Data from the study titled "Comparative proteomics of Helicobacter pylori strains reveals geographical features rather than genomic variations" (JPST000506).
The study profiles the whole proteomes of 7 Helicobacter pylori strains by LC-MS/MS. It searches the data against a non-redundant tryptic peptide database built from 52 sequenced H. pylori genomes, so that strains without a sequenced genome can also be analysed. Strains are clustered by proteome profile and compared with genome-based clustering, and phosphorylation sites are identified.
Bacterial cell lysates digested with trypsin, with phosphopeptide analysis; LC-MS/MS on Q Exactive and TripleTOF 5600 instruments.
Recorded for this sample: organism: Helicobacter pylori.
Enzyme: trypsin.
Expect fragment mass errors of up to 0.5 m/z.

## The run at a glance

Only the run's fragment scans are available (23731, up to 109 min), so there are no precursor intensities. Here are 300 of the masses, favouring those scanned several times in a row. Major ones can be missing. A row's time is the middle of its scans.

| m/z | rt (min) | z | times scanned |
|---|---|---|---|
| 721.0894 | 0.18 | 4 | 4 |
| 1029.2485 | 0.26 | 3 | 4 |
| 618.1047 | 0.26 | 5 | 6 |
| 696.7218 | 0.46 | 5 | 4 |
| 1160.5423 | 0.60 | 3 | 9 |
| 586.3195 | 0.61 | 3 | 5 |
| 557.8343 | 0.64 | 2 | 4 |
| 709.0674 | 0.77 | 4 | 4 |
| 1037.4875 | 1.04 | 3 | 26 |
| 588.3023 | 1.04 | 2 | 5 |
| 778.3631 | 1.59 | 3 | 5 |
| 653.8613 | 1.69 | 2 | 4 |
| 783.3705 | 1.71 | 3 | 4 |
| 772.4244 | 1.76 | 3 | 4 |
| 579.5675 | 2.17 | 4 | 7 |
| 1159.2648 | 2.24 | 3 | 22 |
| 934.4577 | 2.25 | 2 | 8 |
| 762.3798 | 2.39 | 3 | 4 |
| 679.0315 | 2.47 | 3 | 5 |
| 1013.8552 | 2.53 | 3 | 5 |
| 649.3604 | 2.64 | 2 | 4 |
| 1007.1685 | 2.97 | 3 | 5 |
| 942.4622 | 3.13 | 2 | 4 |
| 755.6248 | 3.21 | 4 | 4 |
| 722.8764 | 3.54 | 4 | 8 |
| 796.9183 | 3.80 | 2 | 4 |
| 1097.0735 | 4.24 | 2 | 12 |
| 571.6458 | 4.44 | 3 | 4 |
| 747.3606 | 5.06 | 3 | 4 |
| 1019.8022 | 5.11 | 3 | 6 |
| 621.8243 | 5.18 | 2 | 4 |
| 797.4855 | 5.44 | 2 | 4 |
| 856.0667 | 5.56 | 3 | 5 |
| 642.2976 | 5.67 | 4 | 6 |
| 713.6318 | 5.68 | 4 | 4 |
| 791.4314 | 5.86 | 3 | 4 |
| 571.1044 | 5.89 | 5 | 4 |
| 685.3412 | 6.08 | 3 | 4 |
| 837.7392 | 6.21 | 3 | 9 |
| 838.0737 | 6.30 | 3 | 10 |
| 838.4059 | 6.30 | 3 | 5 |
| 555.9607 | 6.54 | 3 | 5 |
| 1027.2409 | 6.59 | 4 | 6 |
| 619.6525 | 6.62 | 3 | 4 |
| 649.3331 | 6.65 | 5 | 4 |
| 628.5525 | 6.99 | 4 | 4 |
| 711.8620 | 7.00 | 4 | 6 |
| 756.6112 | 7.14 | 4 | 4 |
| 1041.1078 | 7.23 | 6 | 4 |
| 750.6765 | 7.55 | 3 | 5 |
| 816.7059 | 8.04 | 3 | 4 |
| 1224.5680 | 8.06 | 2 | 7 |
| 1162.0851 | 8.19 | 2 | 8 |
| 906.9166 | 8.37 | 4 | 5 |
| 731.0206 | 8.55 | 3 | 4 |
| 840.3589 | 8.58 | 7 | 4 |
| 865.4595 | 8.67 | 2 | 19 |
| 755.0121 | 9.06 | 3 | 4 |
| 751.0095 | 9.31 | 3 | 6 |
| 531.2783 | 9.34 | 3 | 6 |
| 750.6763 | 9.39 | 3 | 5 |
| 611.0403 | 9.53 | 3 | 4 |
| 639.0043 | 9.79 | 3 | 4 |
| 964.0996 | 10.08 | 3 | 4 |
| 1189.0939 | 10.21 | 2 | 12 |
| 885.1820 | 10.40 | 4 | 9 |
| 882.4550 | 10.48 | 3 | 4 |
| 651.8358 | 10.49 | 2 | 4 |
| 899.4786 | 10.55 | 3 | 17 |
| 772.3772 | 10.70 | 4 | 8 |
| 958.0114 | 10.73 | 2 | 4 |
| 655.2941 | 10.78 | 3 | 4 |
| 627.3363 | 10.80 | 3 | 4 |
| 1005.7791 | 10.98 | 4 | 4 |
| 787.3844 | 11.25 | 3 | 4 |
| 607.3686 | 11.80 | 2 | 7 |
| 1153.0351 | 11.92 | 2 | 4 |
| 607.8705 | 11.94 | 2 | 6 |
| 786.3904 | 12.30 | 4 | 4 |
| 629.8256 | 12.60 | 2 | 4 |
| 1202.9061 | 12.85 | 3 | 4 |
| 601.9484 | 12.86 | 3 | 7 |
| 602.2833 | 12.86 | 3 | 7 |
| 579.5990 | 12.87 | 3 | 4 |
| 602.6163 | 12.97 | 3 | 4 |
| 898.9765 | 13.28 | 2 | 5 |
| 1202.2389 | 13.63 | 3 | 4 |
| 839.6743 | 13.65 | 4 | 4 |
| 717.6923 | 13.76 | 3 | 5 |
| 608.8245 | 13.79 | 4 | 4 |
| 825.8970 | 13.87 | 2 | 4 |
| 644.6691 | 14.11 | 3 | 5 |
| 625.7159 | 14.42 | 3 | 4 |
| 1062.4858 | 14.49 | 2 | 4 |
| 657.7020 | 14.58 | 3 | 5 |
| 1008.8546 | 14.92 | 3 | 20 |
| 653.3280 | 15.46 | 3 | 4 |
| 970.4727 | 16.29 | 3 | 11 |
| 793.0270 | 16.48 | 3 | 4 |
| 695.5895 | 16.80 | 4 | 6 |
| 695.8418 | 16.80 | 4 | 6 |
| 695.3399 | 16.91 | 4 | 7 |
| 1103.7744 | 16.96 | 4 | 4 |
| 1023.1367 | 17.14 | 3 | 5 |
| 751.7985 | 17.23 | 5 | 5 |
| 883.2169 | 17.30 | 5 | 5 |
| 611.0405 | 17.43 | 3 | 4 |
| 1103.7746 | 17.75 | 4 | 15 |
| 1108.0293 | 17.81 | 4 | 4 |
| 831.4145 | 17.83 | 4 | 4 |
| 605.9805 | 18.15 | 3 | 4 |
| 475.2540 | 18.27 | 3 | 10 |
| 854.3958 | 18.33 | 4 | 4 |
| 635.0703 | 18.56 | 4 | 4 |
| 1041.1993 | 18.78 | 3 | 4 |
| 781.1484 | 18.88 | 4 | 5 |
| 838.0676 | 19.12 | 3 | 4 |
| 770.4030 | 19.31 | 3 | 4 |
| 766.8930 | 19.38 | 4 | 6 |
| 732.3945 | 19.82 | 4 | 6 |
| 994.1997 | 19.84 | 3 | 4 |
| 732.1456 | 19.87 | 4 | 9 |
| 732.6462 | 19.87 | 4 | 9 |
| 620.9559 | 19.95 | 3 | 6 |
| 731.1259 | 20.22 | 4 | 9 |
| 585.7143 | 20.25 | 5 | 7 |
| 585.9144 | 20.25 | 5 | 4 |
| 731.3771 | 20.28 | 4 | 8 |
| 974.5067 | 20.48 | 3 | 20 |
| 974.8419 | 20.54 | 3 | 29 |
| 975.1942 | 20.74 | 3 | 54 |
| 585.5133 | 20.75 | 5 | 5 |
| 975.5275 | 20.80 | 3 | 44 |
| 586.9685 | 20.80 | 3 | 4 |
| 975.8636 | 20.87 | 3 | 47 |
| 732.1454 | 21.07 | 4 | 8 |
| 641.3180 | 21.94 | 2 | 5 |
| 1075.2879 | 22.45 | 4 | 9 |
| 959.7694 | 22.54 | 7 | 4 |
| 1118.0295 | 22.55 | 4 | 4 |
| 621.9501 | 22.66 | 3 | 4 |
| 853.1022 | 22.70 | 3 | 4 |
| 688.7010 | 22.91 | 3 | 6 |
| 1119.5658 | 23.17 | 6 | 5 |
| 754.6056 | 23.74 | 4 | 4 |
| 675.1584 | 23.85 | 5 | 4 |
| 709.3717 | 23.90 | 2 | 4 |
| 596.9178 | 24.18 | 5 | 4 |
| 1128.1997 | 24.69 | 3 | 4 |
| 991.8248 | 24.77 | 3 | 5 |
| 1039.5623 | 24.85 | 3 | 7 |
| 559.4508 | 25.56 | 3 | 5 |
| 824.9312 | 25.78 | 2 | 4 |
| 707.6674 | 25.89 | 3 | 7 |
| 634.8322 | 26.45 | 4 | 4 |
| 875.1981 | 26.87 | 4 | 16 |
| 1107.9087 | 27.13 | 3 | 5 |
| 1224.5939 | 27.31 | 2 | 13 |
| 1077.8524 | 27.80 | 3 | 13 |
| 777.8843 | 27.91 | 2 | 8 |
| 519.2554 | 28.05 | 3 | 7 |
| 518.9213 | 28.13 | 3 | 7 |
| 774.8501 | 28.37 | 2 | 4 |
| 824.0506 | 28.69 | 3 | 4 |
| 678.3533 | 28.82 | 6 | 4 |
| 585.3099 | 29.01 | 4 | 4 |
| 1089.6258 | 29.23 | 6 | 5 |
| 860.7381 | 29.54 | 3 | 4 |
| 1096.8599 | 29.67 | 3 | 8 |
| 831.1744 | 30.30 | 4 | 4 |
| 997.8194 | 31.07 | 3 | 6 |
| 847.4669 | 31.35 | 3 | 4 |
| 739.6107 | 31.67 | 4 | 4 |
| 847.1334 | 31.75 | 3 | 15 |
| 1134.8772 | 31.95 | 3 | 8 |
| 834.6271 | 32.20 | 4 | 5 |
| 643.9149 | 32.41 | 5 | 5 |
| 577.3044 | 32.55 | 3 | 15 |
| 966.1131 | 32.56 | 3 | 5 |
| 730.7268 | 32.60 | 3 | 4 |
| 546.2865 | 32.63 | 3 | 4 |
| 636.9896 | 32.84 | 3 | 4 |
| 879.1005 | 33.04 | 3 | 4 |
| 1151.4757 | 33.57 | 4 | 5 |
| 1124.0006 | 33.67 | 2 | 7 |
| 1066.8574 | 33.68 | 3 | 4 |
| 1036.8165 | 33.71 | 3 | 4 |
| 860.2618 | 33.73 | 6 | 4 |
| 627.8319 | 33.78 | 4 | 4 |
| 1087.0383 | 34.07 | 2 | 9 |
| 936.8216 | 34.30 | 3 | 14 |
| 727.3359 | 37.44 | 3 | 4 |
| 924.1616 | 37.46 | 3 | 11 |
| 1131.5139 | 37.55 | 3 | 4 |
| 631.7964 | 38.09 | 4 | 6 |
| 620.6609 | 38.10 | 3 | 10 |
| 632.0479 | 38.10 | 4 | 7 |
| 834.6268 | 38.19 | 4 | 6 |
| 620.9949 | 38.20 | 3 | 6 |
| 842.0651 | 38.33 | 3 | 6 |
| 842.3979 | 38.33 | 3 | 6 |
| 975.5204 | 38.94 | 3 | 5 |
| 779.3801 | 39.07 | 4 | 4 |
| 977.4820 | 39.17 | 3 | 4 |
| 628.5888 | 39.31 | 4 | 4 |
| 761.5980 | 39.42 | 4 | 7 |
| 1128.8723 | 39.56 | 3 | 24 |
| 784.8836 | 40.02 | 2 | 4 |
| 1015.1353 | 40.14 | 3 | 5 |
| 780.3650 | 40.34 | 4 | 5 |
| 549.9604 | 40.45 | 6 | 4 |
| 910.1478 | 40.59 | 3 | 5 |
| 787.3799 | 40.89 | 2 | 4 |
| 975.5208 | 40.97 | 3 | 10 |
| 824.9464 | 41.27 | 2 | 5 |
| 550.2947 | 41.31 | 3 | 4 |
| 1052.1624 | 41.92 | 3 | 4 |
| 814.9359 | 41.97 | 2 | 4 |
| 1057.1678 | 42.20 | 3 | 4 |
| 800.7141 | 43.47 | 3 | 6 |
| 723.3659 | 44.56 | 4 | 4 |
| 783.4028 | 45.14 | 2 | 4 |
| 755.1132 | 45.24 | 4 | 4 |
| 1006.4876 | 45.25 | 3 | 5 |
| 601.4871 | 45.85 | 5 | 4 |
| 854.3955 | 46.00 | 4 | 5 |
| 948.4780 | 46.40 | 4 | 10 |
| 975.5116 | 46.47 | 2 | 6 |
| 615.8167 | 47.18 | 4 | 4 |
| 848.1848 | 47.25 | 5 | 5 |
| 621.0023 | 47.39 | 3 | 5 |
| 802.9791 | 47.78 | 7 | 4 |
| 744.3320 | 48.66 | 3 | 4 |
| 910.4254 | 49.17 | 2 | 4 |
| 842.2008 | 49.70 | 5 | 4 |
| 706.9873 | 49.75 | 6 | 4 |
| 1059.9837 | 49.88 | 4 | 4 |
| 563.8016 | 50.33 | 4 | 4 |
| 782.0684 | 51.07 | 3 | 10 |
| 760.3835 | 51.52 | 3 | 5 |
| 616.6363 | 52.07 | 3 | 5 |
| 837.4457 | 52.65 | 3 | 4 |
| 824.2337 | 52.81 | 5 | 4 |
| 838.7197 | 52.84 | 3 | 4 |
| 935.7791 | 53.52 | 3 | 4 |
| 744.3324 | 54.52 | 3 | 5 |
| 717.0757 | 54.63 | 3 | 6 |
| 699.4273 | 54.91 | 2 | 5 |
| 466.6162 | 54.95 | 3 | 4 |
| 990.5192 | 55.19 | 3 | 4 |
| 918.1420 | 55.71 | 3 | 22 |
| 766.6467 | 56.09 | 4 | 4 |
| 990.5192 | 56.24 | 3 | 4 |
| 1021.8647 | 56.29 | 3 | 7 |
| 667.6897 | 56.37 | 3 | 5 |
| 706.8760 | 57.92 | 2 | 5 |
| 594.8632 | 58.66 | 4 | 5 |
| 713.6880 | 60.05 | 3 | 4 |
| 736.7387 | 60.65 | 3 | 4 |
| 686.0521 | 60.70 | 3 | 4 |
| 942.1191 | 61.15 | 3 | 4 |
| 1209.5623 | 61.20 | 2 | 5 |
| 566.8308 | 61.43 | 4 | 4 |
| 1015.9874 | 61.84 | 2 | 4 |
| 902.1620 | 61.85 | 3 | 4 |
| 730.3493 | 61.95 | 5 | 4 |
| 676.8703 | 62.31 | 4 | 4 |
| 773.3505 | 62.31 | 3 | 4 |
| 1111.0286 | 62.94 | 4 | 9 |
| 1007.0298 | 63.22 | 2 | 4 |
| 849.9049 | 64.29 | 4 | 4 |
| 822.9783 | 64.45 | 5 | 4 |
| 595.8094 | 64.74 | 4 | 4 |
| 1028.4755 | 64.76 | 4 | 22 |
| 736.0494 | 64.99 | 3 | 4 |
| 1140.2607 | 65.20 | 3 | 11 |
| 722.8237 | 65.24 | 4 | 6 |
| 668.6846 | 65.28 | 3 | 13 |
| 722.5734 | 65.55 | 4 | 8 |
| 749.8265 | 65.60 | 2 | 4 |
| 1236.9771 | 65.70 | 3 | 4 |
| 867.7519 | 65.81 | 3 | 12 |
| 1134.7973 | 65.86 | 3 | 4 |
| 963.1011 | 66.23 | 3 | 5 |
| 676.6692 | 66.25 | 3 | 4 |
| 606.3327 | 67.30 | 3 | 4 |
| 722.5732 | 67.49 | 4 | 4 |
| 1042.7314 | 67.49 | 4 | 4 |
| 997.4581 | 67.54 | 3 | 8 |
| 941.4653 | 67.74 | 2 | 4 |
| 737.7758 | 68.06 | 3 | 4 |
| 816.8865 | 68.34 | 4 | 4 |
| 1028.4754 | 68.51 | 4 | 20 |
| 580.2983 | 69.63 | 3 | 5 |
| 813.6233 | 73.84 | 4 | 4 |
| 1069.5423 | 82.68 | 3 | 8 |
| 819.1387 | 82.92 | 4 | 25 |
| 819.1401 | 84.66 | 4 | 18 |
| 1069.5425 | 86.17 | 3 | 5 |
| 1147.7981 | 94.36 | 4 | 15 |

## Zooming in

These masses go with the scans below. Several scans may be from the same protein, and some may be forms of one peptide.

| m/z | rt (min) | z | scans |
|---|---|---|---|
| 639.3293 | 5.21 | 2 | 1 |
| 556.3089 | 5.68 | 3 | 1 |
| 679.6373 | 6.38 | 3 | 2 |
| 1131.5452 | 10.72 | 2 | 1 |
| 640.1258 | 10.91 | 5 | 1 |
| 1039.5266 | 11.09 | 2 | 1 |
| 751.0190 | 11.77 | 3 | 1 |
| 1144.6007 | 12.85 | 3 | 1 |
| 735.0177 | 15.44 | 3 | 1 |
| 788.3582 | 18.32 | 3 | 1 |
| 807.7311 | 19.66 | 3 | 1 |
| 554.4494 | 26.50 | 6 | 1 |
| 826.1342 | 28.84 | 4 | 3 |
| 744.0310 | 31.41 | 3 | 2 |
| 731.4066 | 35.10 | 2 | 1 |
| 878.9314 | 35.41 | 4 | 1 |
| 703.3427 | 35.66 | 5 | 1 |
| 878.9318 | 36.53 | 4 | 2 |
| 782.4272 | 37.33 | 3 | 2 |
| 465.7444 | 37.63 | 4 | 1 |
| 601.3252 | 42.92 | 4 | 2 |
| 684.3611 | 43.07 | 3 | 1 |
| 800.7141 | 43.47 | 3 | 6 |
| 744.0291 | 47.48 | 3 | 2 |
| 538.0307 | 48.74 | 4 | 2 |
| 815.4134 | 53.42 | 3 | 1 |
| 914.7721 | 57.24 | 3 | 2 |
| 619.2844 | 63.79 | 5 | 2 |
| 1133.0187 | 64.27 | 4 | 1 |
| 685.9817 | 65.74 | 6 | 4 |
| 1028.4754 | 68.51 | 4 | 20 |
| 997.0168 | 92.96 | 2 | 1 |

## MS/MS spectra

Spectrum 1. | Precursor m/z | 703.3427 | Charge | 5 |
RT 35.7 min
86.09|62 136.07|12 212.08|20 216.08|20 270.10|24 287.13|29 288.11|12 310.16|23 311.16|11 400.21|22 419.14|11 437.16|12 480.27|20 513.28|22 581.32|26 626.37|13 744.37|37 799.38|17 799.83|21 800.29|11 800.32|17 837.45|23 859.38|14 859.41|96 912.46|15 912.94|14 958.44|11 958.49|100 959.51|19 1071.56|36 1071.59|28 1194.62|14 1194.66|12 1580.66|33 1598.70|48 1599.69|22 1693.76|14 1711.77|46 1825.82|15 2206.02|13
Peak assignments: no ion series assigned
Top hit: no confident match

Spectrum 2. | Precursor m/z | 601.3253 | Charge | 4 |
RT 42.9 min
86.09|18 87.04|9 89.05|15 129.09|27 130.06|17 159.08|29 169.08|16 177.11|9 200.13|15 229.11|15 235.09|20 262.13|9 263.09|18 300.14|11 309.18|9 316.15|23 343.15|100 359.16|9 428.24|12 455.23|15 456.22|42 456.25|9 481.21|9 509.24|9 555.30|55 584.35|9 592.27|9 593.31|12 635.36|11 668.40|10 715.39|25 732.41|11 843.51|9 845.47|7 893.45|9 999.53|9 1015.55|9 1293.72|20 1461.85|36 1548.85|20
Peak assignments: 715.39 y6; 843.51 y7; 999.53 y9; 1293.72 y11; 1461.85 y13; 1548.85 y14; 343.15 b3; 456.22 b4; 668.40 b6; 893.45 b16 2+; 1015.55 b18 2+; 200.13 a2; 129.09 a1 or y1-H2O; 555.30 b5 or b10 2+; 86.09 Imm-L/I; 159.08 Imm-W
Top hit: (cam)-VADLVLWSPAFFGVKPNMIIK, fair
Protein: Urease subunit beta (ureB, P69996), if the peptide is right

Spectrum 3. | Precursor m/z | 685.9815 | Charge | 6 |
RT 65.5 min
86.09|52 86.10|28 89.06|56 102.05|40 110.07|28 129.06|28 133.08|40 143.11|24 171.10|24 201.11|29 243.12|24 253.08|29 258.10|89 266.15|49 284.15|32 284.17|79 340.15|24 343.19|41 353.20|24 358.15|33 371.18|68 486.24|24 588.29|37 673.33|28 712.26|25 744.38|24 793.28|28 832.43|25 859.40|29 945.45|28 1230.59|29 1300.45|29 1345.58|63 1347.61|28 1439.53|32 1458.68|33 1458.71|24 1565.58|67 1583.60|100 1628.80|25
Peak assignments: no ion series assigned
Top hit: not identified

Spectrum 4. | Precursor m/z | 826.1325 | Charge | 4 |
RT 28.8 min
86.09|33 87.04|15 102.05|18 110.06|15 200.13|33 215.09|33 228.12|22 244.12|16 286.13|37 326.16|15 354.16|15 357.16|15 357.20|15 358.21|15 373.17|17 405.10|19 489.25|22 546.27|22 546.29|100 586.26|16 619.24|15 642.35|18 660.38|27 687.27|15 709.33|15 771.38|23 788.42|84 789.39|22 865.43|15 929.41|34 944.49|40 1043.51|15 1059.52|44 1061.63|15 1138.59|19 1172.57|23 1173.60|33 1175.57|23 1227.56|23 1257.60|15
Peak assignments: 489.25 y5; 546.29 y6; 788.42 y8; 944.49 y10; 1059.52 y11; 1172.57 y12; 228.12 b2; 357.16 b3; 1257.60 b22 2+; 358.21 y3-NH3; 642.35 y7-NH3; 771.38 y8-NH3; 1227.56 b10-H2O; 200.13 a2; 929.41 y18 2+ or y26 3+; 86.09 Imm-L/I; 110.06 Imm-H; 789.39 y8 isotope
Top hit: NIEC(cam)EDIEEIEAHAYDVVLN(deam)GVELGGGSIR, good
Protein: Aspartate--tRNA(Asp/Asn) ligase (aspS, Q9ZLL9)

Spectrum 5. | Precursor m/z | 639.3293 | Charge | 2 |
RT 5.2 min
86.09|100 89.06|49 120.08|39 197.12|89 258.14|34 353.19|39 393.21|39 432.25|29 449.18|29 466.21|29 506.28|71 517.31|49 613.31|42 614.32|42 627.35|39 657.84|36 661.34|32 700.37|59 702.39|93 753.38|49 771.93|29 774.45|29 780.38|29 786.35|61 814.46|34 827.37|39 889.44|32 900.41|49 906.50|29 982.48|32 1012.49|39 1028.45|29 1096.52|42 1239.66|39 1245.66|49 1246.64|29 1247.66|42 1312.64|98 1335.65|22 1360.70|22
Peak assignments: no ion series assigned
Top hit: no peptide assigned

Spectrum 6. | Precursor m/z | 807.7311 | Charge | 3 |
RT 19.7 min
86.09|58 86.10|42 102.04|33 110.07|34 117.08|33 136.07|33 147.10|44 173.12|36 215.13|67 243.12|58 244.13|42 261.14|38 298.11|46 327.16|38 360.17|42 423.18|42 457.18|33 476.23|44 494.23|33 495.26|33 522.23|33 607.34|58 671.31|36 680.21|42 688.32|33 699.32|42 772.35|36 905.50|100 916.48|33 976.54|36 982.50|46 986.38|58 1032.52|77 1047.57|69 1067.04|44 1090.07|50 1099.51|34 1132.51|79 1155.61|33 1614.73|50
Peak assignments: 147.10 y1; 494.23 y4; 607.34 y5; 905.50 y8; 976.54 y9; 1047.57 y10; 982.50 y18 2+; 1032.52 y19 2+; 1090.07 y20 2+; 243.12 b2; 1132.51 b10; 688.32 b12 2+; 215.13 a2; 86.09 Imm-L/I
Top hit: IEDTDLSRN(deam)SIEAANAIIEAFK, fair
Protein: Glutamate--tRNA ligase 1 (gltX1, P96551), if the peptide is right

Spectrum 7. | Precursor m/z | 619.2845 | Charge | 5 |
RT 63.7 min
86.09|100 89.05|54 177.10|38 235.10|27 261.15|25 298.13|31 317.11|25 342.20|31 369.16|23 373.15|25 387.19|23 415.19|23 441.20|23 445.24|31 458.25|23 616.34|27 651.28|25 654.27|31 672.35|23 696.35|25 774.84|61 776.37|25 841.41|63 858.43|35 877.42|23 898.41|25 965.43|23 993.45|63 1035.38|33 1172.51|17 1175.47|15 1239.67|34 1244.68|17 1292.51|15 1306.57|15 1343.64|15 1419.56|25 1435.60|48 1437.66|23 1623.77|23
Peak assignments: 261.15 y2; 993.45 y8; 1306.57 y11; 654.27 y11 2+; 1435.60 y12; 774.84 y13 2+; 342.20 b3; 858.43 b8; 841.41 b8-NH3; 445.24 a4; 1175.47 y10-NH3 or y20 2+; 86.09 Imm-L/I
Top hit: LDLMSALNALC(cam)DQVLENQAHDQQSHNK, good
Protein: Uncharacterized protein (F7218_03495, A0A7K1NZS3)

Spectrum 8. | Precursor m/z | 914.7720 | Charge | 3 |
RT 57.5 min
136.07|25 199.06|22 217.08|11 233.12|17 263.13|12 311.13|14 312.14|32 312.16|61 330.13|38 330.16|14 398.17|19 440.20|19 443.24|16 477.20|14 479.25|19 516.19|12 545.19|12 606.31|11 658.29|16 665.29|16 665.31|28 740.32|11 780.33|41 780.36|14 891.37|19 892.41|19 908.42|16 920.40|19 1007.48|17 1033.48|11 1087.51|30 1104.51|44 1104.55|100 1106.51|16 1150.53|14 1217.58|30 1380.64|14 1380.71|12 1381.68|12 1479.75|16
Peak assignments: 479.25 y4; 665.31 y6; 780.33 y7; 908.42 y8; 1007.48 y9; 1104.55 y10; 1217.58 y11; 1380.64 y12; 1479.75 y13; 740.32 y13 2+; 1150.53 y19 2+; 217.08 b2; 330.13 b3; 443.24 b4; 606.31 b5; 477.20 b8 2+; 891.37 y8-NH3; 1087.51 y10-NH3; 199.06 b2-H2O; 312.16 b3-H2O; 136.07 Imm-Y
Top hit: DTLIYPYSFYVYLPVKDGENFAK, firm
Protein: a variant or close relative of Succinyldiaminopimelate transaminase (F7218_07455, A0A7K1P1V2)

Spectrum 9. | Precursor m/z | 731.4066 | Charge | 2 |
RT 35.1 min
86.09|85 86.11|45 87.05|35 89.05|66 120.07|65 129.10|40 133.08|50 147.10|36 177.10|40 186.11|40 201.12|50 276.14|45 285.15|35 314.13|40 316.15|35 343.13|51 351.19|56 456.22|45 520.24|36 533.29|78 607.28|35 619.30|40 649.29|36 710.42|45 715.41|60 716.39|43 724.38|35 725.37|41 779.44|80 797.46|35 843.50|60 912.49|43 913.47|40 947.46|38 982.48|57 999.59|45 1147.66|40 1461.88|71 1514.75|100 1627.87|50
Peak assignments: 147.10 y1; 715.41 y6; 843.50 y7; 999.59 y9; 316.15 b3; 520.24 b5; 619.30 b6; 129.10 y1-H2O; 86.09 Imm-L/I; 120.07 Imm-F
Top hit: PAFFGVKPNMIIK, firm
Protein: Urease subunit beta (ureB, P69996)

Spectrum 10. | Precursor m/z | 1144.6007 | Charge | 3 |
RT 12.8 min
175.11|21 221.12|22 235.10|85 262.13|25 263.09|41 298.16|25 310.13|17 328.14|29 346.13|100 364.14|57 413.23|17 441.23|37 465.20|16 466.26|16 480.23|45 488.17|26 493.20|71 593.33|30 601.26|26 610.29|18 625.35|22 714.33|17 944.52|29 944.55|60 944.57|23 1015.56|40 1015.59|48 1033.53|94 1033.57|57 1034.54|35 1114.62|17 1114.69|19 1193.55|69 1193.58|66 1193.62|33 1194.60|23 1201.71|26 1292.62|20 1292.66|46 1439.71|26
Peak assignments: no ion series assigned
Top hit: unidentified

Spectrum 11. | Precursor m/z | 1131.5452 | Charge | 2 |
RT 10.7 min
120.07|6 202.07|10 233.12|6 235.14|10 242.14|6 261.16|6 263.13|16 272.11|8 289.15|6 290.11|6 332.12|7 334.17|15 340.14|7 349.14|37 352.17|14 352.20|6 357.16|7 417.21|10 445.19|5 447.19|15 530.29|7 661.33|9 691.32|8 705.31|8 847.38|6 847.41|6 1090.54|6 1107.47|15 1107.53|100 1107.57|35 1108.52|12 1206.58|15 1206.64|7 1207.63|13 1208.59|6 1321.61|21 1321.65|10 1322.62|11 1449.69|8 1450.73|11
Peak assignments: no ion series assigned
Top hit: no peptide assigned

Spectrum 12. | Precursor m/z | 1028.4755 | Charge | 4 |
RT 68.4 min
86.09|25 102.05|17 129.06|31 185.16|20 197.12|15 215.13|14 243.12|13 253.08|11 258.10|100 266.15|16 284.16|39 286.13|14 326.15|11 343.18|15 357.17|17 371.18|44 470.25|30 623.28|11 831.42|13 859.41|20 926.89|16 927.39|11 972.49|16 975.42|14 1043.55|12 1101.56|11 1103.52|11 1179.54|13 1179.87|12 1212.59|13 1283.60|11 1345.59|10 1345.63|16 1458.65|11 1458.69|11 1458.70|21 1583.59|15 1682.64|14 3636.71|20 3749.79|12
Peak assignments: 284.16 y2; 623.28 y5; 975.42 y8; 1583.59 y14; 1682.64 y15; 926.89 y17 2+; 1043.55 y27 3+; 129.06 b2; 258.10 b3; 371.18 b4; 470.25 b5; 266.15 y2-H2O; 343.18 a4; 86.09 Imm-L/I
Top hit: GAEIVLDGVEYM(cam)VLELEDILGIVGSGSC(cam)C(cam)HTNSHDHK, speculative; alternatively GAEIVLDGVE(cam)YMVLELEDILGIVGSGSC(cam)C(cam)HTNSHDHK, speculative; alternatively GAEIVLDGVEYMVLE(cam)LEDILGIVGSGSC(cam)C(cam)HTNSHDHK, speculative; alternatively GAEIVLDGVEYMVLELE(cam)DILGIVGSGSC(cam)C(cam)HTNSHDHK, speculative
Same sequence; the site is what is uncertain.
Protein: a variant or close relative of Co-chaperonin GroES (groES, P0A0R3), if the peptide is right

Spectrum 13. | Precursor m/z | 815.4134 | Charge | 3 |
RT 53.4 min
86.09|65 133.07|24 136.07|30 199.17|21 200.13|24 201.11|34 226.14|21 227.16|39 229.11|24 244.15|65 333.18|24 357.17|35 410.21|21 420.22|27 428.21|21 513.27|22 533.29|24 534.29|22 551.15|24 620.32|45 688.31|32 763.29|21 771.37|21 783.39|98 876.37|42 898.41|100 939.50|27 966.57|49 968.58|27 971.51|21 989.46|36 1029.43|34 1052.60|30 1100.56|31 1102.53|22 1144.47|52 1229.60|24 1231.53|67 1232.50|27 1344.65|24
Peak assignments: 244.15 y2; 357.17 y3; 428.21 y4; 771.37 y7; 971.51 y9; 1100.56 y10; 1229.60 y11; 939.50 b9; 1052.60 b10; 1344.65 b12; 226.14 y2-H2O; 227.16 y2-NH3; 410.21 y4-H2O; 200.13 a2; 86.09 Imm-L/I; 136.07 Imm-Y
Top hit: (cam)-GLGNILSNIIYEESLNDNAIPK, speculative
Protein: a variant or close relative of Toxin (EC574_03950, A0A438ZJ49), if the peptide is right

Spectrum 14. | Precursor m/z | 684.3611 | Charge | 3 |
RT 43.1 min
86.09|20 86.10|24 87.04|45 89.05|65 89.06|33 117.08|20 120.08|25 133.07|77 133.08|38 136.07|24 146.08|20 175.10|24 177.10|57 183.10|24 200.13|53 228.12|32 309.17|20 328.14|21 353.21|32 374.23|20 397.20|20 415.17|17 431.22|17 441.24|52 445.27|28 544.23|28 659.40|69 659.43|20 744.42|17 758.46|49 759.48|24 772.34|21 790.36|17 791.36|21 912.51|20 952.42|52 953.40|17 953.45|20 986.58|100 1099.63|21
Peak assignments: 374.23 y3; 445.27 y4; 659.40 y6; 758.46 y7; 986.58 y9; 1099.63 y10; 912.51 y16 2+; 228.12 b2; 952.42 b8; 87.04 a1; 200.13 a2; 86.10 Imm-L/I; 120.08 Imm-F; 136.07 Imm-Y; 759.48 y7 isotope; 953.40 b8 isotope
Top hit: (cam)-GIYPTESFIDIVTLAQVK, speculative
Protein: Outer membrane beta-barrel protein HofG (hofG, A0A7Z6SRQ3), if the peptide is right

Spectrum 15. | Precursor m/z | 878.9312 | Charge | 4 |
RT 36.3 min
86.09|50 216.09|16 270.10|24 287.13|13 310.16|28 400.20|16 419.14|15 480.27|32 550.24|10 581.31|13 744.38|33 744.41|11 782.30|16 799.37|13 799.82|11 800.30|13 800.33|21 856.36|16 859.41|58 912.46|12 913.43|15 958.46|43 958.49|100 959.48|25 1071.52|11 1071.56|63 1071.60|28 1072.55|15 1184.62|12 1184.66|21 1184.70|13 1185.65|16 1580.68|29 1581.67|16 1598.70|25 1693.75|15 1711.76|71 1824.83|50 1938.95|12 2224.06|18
Peak assignments: no ion series assigned
Top hit: no peptide assigned

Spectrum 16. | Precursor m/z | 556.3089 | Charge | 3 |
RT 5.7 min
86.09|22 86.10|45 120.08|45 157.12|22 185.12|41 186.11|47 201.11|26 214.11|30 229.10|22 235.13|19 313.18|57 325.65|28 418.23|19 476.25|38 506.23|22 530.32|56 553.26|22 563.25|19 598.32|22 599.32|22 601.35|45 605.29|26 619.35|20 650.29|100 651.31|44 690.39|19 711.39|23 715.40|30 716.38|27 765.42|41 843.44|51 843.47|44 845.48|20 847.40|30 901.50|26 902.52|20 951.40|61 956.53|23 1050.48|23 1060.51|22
Peak assignments: 530.32 y4; 601.35 y5; 715.40 y6; 843.44 y8; 956.53 y9; 185.12 b2; 186.11 b4 2+; 598.32 b6; 711.39 b7; 690.39 b14 2+; 157.12 a2 or y1-H2O; 86.10 Imm-L/I
Top hit: ALN(deam)ALNIIGANALELR, speculative; alternatively ALNALN(deam)IIGANALELR, speculative
Same sequence; the site is what is uncertain.
Protein: Proline--tRNA ligase (proS, P56124), if the peptide is right

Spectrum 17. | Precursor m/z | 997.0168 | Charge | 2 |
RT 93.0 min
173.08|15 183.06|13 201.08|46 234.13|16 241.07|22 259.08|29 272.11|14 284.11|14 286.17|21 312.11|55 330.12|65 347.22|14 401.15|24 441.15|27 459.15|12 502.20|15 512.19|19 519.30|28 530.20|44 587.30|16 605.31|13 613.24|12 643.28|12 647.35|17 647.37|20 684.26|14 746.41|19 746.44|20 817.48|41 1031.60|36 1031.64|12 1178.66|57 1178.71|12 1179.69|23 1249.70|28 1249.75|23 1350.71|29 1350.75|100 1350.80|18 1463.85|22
Peak assignments: 234.13 y2; 347.22 y3; 519.30 y5; 1179.69 y11; 1463.85 y14; 201.08 b2; 330.12 b3; 459.15 b4; 530.20 b5; 401.15 y4-NH3; 183.06 b2-H2O; 312.11 b3-H2O; 441.15 b4-H2O; 512.19 b5-H2O; 173.08 a2; 502.20 a5
Top hit: EAEEAVNAFTLAVETALSK, good
Protein: a variant or close relative of DNA-binding protein HU (hup, Q9ZL08)

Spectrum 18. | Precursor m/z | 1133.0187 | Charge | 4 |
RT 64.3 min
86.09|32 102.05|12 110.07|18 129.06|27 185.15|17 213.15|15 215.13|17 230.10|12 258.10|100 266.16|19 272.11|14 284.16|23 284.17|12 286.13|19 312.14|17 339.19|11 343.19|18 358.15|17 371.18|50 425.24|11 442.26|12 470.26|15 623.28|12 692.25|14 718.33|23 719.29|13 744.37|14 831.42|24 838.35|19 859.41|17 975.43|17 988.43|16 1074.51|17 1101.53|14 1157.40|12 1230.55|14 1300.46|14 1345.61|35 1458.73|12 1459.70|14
Peak assignments: no ion series assigned
Top hit: unassigned

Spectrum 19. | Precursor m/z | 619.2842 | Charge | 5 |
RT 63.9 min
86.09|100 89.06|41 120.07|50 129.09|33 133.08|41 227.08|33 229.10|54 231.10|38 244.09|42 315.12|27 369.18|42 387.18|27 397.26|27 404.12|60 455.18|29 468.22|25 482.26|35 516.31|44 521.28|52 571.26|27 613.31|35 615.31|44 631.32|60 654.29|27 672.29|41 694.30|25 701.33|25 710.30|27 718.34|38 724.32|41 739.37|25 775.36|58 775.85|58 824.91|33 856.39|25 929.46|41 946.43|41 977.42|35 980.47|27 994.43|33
Peak assignments: 613.31 y5; 856.39 y7; 654.29 y11 2+; 718.34 y12 2+; 946.43 y16 2+; 229.10 b2; 631.32 b6; 929.46 b9; 129.09 y1-H2O; 468.22 y4-NH3; 455.18 b4-H2O; 86.09 Imm-L/I
Top hit: LDLMSALNALC(cam)DQVLENQAHDQQSHNK, good
Protein: Uncharacterized protein (F7218_03495, A0A7K1NZS3)

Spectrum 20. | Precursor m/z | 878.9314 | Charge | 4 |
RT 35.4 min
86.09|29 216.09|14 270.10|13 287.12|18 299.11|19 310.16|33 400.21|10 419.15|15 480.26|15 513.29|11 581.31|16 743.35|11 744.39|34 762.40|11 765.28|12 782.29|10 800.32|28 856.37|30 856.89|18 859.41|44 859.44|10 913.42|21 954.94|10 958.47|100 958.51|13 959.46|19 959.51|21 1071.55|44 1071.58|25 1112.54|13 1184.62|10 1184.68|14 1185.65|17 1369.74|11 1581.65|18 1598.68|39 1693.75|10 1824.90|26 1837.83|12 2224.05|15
Peak assignments: 310.16 y2; 480.26 y4; 581.31 y5; 744.39 y6; 859.41 y7; 958.47 y8; 1071.55 y9; 1184.68 y10; 1369.74 y12; 216.09 a2; 86.09 Imm-L/I
Top hit: (cam)-EGMSQSNNPSKEELDLIITNALIVDYTGIYK, speculative; alternatively EGMSQSNNPSKEE(cam)LDLIITNALIVDYTGIYK, speculative; alternatively EGM(cam)SQSNNPSKEELDLIITNALIVDYTGIYK, speculative; alternatively EGMSQSNNPSKEELD(cam)LIITNALIVDYTGIYK, speculative
Same sequence; the site is what is uncertain.
Protein: Urease subunit beta (ureB, P69996), if the peptide is right

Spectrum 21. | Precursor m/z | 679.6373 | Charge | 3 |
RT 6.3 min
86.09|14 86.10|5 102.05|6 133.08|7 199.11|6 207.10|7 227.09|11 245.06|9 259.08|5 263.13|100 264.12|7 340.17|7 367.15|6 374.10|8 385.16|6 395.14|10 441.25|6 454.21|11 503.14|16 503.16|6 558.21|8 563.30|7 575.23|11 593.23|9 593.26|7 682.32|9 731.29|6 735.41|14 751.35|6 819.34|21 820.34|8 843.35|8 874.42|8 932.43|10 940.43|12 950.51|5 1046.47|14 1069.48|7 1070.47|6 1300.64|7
Peak assignments: no ion series assigned
Top hit: no peptide assigned

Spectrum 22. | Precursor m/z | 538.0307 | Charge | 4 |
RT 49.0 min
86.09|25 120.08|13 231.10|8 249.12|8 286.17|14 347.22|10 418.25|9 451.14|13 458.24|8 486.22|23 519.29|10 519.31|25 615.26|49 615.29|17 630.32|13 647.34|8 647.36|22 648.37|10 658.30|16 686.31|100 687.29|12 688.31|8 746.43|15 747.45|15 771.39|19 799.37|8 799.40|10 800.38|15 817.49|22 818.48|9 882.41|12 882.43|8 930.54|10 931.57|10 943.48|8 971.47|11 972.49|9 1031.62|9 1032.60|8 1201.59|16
Against scan 17, the neutral mass is about 156.07 Da heavier. Recurring here: scan 17's y3 and y5. Moved by the same mass: that scan's b3 to 486.22 (b4 here), b4 to 615.26 (b5 here), b5 to 686.31 (b6 here).
Peak assignments: 347.22 y3; 418.25 y4; 519.31 y5; 648.37 y6; 747.45 y7; 818.48 y8; 931.57 y9; 1032.60 y10; 286.17 b2; 486.22 b4; 615.26 b5; 686.31 b6; 630.32 y6-H2O; 800.38 y8-H2O; 882.41 b8-NH3; 1201.59 b11-NH3; 458.24 a4; 658.30 a6; 86.09 Imm-L/I; 120.08 Imm-F; 687.29 b6 isotope
Top hit: REAEEAVNAFTLAVETALSK, firm
Protein: a variant or close relative of DNA-binding protein HU (hup, Q9ZL08)

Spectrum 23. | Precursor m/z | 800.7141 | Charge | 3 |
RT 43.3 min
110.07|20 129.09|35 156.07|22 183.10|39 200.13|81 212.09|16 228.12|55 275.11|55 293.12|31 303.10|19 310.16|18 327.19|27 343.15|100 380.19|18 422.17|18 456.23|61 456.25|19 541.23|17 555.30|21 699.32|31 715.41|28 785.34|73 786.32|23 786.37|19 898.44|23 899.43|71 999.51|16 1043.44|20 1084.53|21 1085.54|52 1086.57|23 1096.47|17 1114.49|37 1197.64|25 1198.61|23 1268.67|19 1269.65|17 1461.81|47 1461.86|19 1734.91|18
Peak assignments: no ion series assigned
Top hit: no peptide assigned

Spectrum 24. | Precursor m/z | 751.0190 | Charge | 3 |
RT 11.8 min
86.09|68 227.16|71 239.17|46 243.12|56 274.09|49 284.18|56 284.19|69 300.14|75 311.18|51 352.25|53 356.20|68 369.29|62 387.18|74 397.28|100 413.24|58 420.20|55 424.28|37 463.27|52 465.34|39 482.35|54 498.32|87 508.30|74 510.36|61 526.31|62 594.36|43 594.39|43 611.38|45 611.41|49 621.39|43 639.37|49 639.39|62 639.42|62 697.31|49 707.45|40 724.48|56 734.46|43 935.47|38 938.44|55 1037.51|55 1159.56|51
Peak assignments: no ion series assigned
Top hit: no peptide assigned

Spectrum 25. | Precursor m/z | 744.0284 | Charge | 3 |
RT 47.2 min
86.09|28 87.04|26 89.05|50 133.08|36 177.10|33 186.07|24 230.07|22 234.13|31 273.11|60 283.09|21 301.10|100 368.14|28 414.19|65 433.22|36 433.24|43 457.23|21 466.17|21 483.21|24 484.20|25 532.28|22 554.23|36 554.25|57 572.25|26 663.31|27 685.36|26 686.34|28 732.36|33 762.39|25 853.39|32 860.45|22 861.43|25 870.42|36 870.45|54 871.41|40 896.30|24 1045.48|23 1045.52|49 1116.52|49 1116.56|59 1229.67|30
Peak assignments: 234.13 y2; 433.24 y4; 532.28 y5; 732.36 y7; 860.45 y8; 466.17 y9 2+; 1045.52 y10; 1116.56 y11; 1229.67 y12; 301.10 b2; 414.19 b3; 572.25 b5; 685.36 b6; 870.45 b8; 686.34 b13 2+; 283.09 b2-H2O; 483.21 b4-H2O; 484.20 b4-NH3; 554.25 b5-H2O; 853.39 b8-NH3; 273.11 a2; 86.09 Imm-L/I
Top hit: (cam)-NEISAIQGMIANAQEAVAQSK, fair; alternatively NE(cam)ISAIQGMIANAQEAVAQSK, speculative
Same sequence; the site is what is uncertain.
Protein: Adhesin-binding fucosylated histo-blood group antigen (babB, Q7WV97), if the peptide is right

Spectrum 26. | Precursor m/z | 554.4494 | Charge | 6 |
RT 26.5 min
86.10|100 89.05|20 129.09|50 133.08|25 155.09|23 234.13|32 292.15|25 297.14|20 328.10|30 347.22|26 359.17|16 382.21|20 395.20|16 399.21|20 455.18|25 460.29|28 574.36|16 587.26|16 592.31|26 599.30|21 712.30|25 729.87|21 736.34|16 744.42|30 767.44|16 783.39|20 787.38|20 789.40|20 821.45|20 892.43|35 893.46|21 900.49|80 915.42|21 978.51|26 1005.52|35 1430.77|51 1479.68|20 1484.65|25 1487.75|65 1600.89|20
Peak assignments: 234.13 y2; 347.22 y3; 460.29 y4; 900.49 y8; 1430.77 y13; 1487.75 y14; 744.42 y14 2+; 1600.89 y15; 399.21 b4; 599.30 b6; 892.43 b9; 1005.52 b10; 129.09 y1-H2O; 382.21 b4-NH3; 787.38 b16-NH3 2+ or b16-H2O 2+; 1479.68 b29-H2O 2+ or b29-NH3 2+; 86.10 Imm-L/I; 893.46 b9 isotope
Top hit: LGVEAEVHGIIGATENMIGPAAYKPDDILISK, good
Protein: Cytosol aminopeptidase (pepA, O25294)

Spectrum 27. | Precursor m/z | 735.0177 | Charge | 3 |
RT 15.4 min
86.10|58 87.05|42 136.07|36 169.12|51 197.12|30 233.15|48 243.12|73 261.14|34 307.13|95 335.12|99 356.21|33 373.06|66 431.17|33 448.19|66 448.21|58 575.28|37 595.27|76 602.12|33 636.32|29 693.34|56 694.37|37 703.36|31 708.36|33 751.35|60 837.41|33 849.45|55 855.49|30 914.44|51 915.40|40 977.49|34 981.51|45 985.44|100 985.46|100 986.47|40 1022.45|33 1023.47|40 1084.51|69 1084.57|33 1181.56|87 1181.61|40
Peak assignments: 636.32 y5; 751.35 y6; 914.44 y7; 985.44 y8; 1084.51 y9; 1181.56 y10; 335.12 b2; 448.19 b3; 595.27 b4; 708.36 b5; 837.41 b6; 1022.45 b8; 307.13 a2; 86.10 Imm-L/I; 136.07 Imm-Y
Top hit: (cam)-NYLFLENAPVAYDNDLFK, fair
Protein: 3',5'-cyclic-nucleotide phosphodiesterase (HP_1042, O25683), if the peptide is right

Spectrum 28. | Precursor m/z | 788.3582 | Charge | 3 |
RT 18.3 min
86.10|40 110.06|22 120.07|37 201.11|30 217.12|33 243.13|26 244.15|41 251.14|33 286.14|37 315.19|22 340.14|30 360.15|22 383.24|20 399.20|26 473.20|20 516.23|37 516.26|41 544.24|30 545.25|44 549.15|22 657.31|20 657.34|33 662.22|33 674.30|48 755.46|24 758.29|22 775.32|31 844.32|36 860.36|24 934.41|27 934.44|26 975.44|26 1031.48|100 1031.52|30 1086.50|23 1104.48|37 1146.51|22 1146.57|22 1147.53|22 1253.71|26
Peak assignments: 244.15 y2; 315.19 y3; 545.25 y5; 674.30 y6; 934.41 y8; 1031.48 y9; 516.26 y9 2+; 1146.51 y10; 1086.50 b10-NH3; 657.34 b12-H2O 2+; 86.10 Imm-L/I; 120.07 Imm-F
Top hit: DPNNGYISLEIDPFLEDDAPK via the M+1 peak, good
Protein: Transaldolase (tal, A0AAE7P948)

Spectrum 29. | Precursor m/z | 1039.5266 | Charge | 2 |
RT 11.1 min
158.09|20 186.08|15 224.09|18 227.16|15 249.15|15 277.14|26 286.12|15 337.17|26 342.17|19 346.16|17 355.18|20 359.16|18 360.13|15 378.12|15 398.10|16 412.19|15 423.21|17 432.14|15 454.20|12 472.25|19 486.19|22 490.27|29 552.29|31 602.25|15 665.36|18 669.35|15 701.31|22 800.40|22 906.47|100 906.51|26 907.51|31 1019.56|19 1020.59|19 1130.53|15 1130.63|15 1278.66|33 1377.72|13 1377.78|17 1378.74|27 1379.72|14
Peak assignments: 552.29 y4; 665.36 y5; 906.47 y8; 1019.56 y9; 1278.66 y11; 1377.78 y12; 186.08 b2; 432.14 b4; 602.25 b6; 701.31 b7; 800.40 b8; 1130.63 y10-NH3; 158.09 a2
Top hit: NAMDLGVVMQLPGSIYLEK, firm
Protein: Bifunctional protein GlmU (glmU, A0A1A9HDG3)

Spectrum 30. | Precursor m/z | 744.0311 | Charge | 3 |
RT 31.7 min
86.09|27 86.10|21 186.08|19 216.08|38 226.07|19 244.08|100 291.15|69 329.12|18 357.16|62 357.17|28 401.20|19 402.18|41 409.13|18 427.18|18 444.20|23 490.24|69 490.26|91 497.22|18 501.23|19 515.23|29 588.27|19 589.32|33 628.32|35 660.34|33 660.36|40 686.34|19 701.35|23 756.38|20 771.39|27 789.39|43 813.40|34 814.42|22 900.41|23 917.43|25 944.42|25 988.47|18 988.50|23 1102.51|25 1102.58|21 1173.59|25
Peak assignments: no ion series assigned
Top hit: unknown

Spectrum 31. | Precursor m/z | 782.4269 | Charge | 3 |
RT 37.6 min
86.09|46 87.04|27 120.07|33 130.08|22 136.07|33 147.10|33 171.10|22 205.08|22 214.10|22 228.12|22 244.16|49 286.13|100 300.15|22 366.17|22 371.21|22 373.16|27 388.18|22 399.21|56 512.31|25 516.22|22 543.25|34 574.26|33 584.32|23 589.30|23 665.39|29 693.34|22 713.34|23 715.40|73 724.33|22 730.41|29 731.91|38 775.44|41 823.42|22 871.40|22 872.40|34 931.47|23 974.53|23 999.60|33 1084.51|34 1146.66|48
Relative to scan 9, this peptide measures about 883.46 Da heavier. The peaks in common include scan 9's y1, y6 and y9.
Peak assignments: 147.10 y1; 373.16 y3; 715.40 y6; 999.60 y9; 1146.66 y10; 574.26 y10 2+; 731.91 y13 2+; 974.53 y17 2+; 171.10 b2; 286.13 b3; 399.21 b4; 130.08 y1-NH3; 693.34 b13-H2O 2+; 371.21 a4; 86.09 Imm-L/I; 120.07 Imm-F
Top hit: VADLVLWSPAFFGVKPNMIIK, good
Protein: Urease subunit beta (ureB, P69996)

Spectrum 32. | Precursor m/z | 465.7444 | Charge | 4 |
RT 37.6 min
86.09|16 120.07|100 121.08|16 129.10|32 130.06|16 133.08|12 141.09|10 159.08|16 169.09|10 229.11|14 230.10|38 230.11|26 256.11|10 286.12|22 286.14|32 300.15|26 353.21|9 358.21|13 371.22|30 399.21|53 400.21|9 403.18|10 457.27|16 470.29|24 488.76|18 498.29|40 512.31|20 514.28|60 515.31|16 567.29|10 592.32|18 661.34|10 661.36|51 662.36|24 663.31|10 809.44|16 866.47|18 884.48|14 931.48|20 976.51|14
Against scan 31, the neutral mass is about 485.31 Da lighter. The peaks in common include scan 31's b3 and b4. Shifted by that mass, divided by the ion's charge: that scan's y6 to 230.10 (y2 here), y9 to 514.28 (y5 here), y10 to 661.36 (y6 here), y13 2+ to 488.76 (y9 2+ here).
Peak assignments: 133.08 y1; 230.10 y2; 358.21 y3; 457.27 y4; 229.11 y4 2+; 514.28 y5; 661.36 y6; 976.51 y9; 488.76 y9 2+; 286.14 b3; 399.21 b4; 498.29 b5; 884.48 b8; 866.47 b8-H2O; 371.22 a4; 470.29 a5; 86.09 Imm-L/I; 120.07 Imm-F; 159.08 Imm-W; 400.21 b4 isotope; 515.31 y5 isotope; 662.36 y6 isotope
Top hit: VADLVLWSPAFFGVKPN, firm
Protein: Urease subunit beta (ureB, P69996)

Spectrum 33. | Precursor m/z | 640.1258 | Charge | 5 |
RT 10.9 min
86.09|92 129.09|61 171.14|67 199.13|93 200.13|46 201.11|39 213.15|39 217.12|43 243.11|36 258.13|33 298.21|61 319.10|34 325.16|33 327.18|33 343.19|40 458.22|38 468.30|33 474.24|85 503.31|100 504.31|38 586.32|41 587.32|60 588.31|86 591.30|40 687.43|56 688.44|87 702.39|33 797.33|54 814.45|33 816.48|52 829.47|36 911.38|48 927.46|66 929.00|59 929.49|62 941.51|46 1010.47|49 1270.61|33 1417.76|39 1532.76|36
Peak assignments: 503.31 y5; 687.43 y7; 816.48 y8; 929.49 y9; 199.13 b2; 298.21 b3; 927.46 b25 3+; 129.09 y1-H2O; 327.18 y3-H2O; 171.14 a2; 86.09 Imm-L/I; 504.31 y5 isotope
Top hit: VVVISVDEHDNIFVDDKPMNLEALSAVVK via the M+1 peak, speculative; alternatively VVVISVDEHDNIFVDDKPMN(deam)LEALSAVVK, speculative; alternatively VVVISVDEHDN(deam)IFVDDKPMNLEALSAVVK, speculative
Protein: Biopolymer transport protein ExbD (exbD, O25898)

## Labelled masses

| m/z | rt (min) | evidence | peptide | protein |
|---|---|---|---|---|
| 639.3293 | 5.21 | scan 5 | unknown | - |
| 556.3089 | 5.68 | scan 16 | ALN(deam)ALNIIGANALELR (only a guess) | proS, if the peptide is right |
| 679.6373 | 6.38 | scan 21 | unknown | - |
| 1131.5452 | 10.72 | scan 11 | unknown | - |
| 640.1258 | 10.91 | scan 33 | VVVISVDEHDNIFVDDKPMNLEALSAVVK via the M+1 peak (modification uncertain) | exbD |
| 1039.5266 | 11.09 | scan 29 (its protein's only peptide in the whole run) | NAMDLGVVMQLPGSIYLEK | glmU (rests on one peptide) |
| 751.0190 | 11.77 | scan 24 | unknown | - |
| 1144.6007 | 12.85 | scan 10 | unknown | - |
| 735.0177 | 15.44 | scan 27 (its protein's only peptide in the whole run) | (cam)-NYLFLENAPVAYDNDLFK (uncertain) | HP_1042, if the peptide is right (rests on one peptide) |
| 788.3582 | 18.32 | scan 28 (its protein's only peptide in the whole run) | DPNNGYISLEIDPFLEDDAPK via the M+1 peak | tal (rests on one peptide) |
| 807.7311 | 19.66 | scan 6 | IEDTDLSRN(deam)SIEAANAIIEAFK (uncertain) | gltX1, if the peptide is right |
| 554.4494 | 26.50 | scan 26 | LGVEAEVHGIIGATENMIGPAAYKPDDILISK | pepA |
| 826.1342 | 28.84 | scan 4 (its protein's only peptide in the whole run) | NIEC(cam)EDIEEIEAHAYDVVLN(deam)GVELGGGSIR | aspS (rests on one peptide) |
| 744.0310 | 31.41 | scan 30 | unknown | - |
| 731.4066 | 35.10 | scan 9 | PAFFGVKPNMIIK | ureB |
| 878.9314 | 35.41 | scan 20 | (cam)-EGMSQSNNPSKEELDLIITNALIVDYTGIYK (only a guess) | ureB, if the peptide is right |
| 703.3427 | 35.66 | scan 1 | unknown | - |
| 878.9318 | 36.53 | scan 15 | unknown | - |
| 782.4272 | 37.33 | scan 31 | VADLVLWSPAFFGVKPNMIIK | ureB |
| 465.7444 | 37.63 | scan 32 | VADLVLWSPAFFGVKPN | ureB |
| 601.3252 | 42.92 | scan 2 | (cam)-VADLVLWSPAFFGVKPNMIIK (uncertain) | ureB, if the peptide is right |
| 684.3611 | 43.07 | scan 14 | (cam)-GIYPTESFIDIVTLAQVK (only a guess) | hofG, if the peptide is right |
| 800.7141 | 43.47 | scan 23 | unknown | - |
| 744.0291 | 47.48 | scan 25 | (cam)-NEISAIQGMIANAQEAVAQSK (uncertain) | babB, if the peptide is right |
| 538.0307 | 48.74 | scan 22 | REAEEAVNAFTLAVETALSK | a variant or close relative of hup |
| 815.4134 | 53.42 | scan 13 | (cam)-GLGNILSNIIYEESLNDNAIPK (only a guess) | a variant or close relative of Toxin (A0A438ZJ49), if the peptide is right |
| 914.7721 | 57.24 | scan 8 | DTLIYPYSFYVYLPVKDGENFAK | a variant or close relative of Succinyldiaminopimelate transaminase (A0A7K1P1V2) |
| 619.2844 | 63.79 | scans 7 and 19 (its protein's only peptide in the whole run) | LDLMSALNALC(cam)DQVLENQAHDQQSHNK | Uncharacterized protein (A0A7K1NZS3) (rests on one peptide) |
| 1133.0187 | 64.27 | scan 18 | unknown | - |
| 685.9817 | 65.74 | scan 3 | unknown | - |
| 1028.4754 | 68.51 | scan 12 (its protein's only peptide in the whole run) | GAEIVLDGVEYM(cam)VLELEDILGIVGSGSC(cam)C(cam)HTNSHDHK (only a guess) | a variant or close relative of groES, if the peptide is right (rests on one peptide) |
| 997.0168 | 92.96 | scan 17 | EAEEAVNAFTLAVETALSK | a variant or close relative of hup |

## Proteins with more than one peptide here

- Scans 9, 31 and 32: 3 peptides of Urease subunit beta (ureB, P69996). These scans cover residues 431-451 of its 569 residues. Scans 2 and 20 may belong here too.
- Scans 17 and 22: 2 peptides of DNA-binding protein HU (hup, Q9ZL08) or of its close relatives.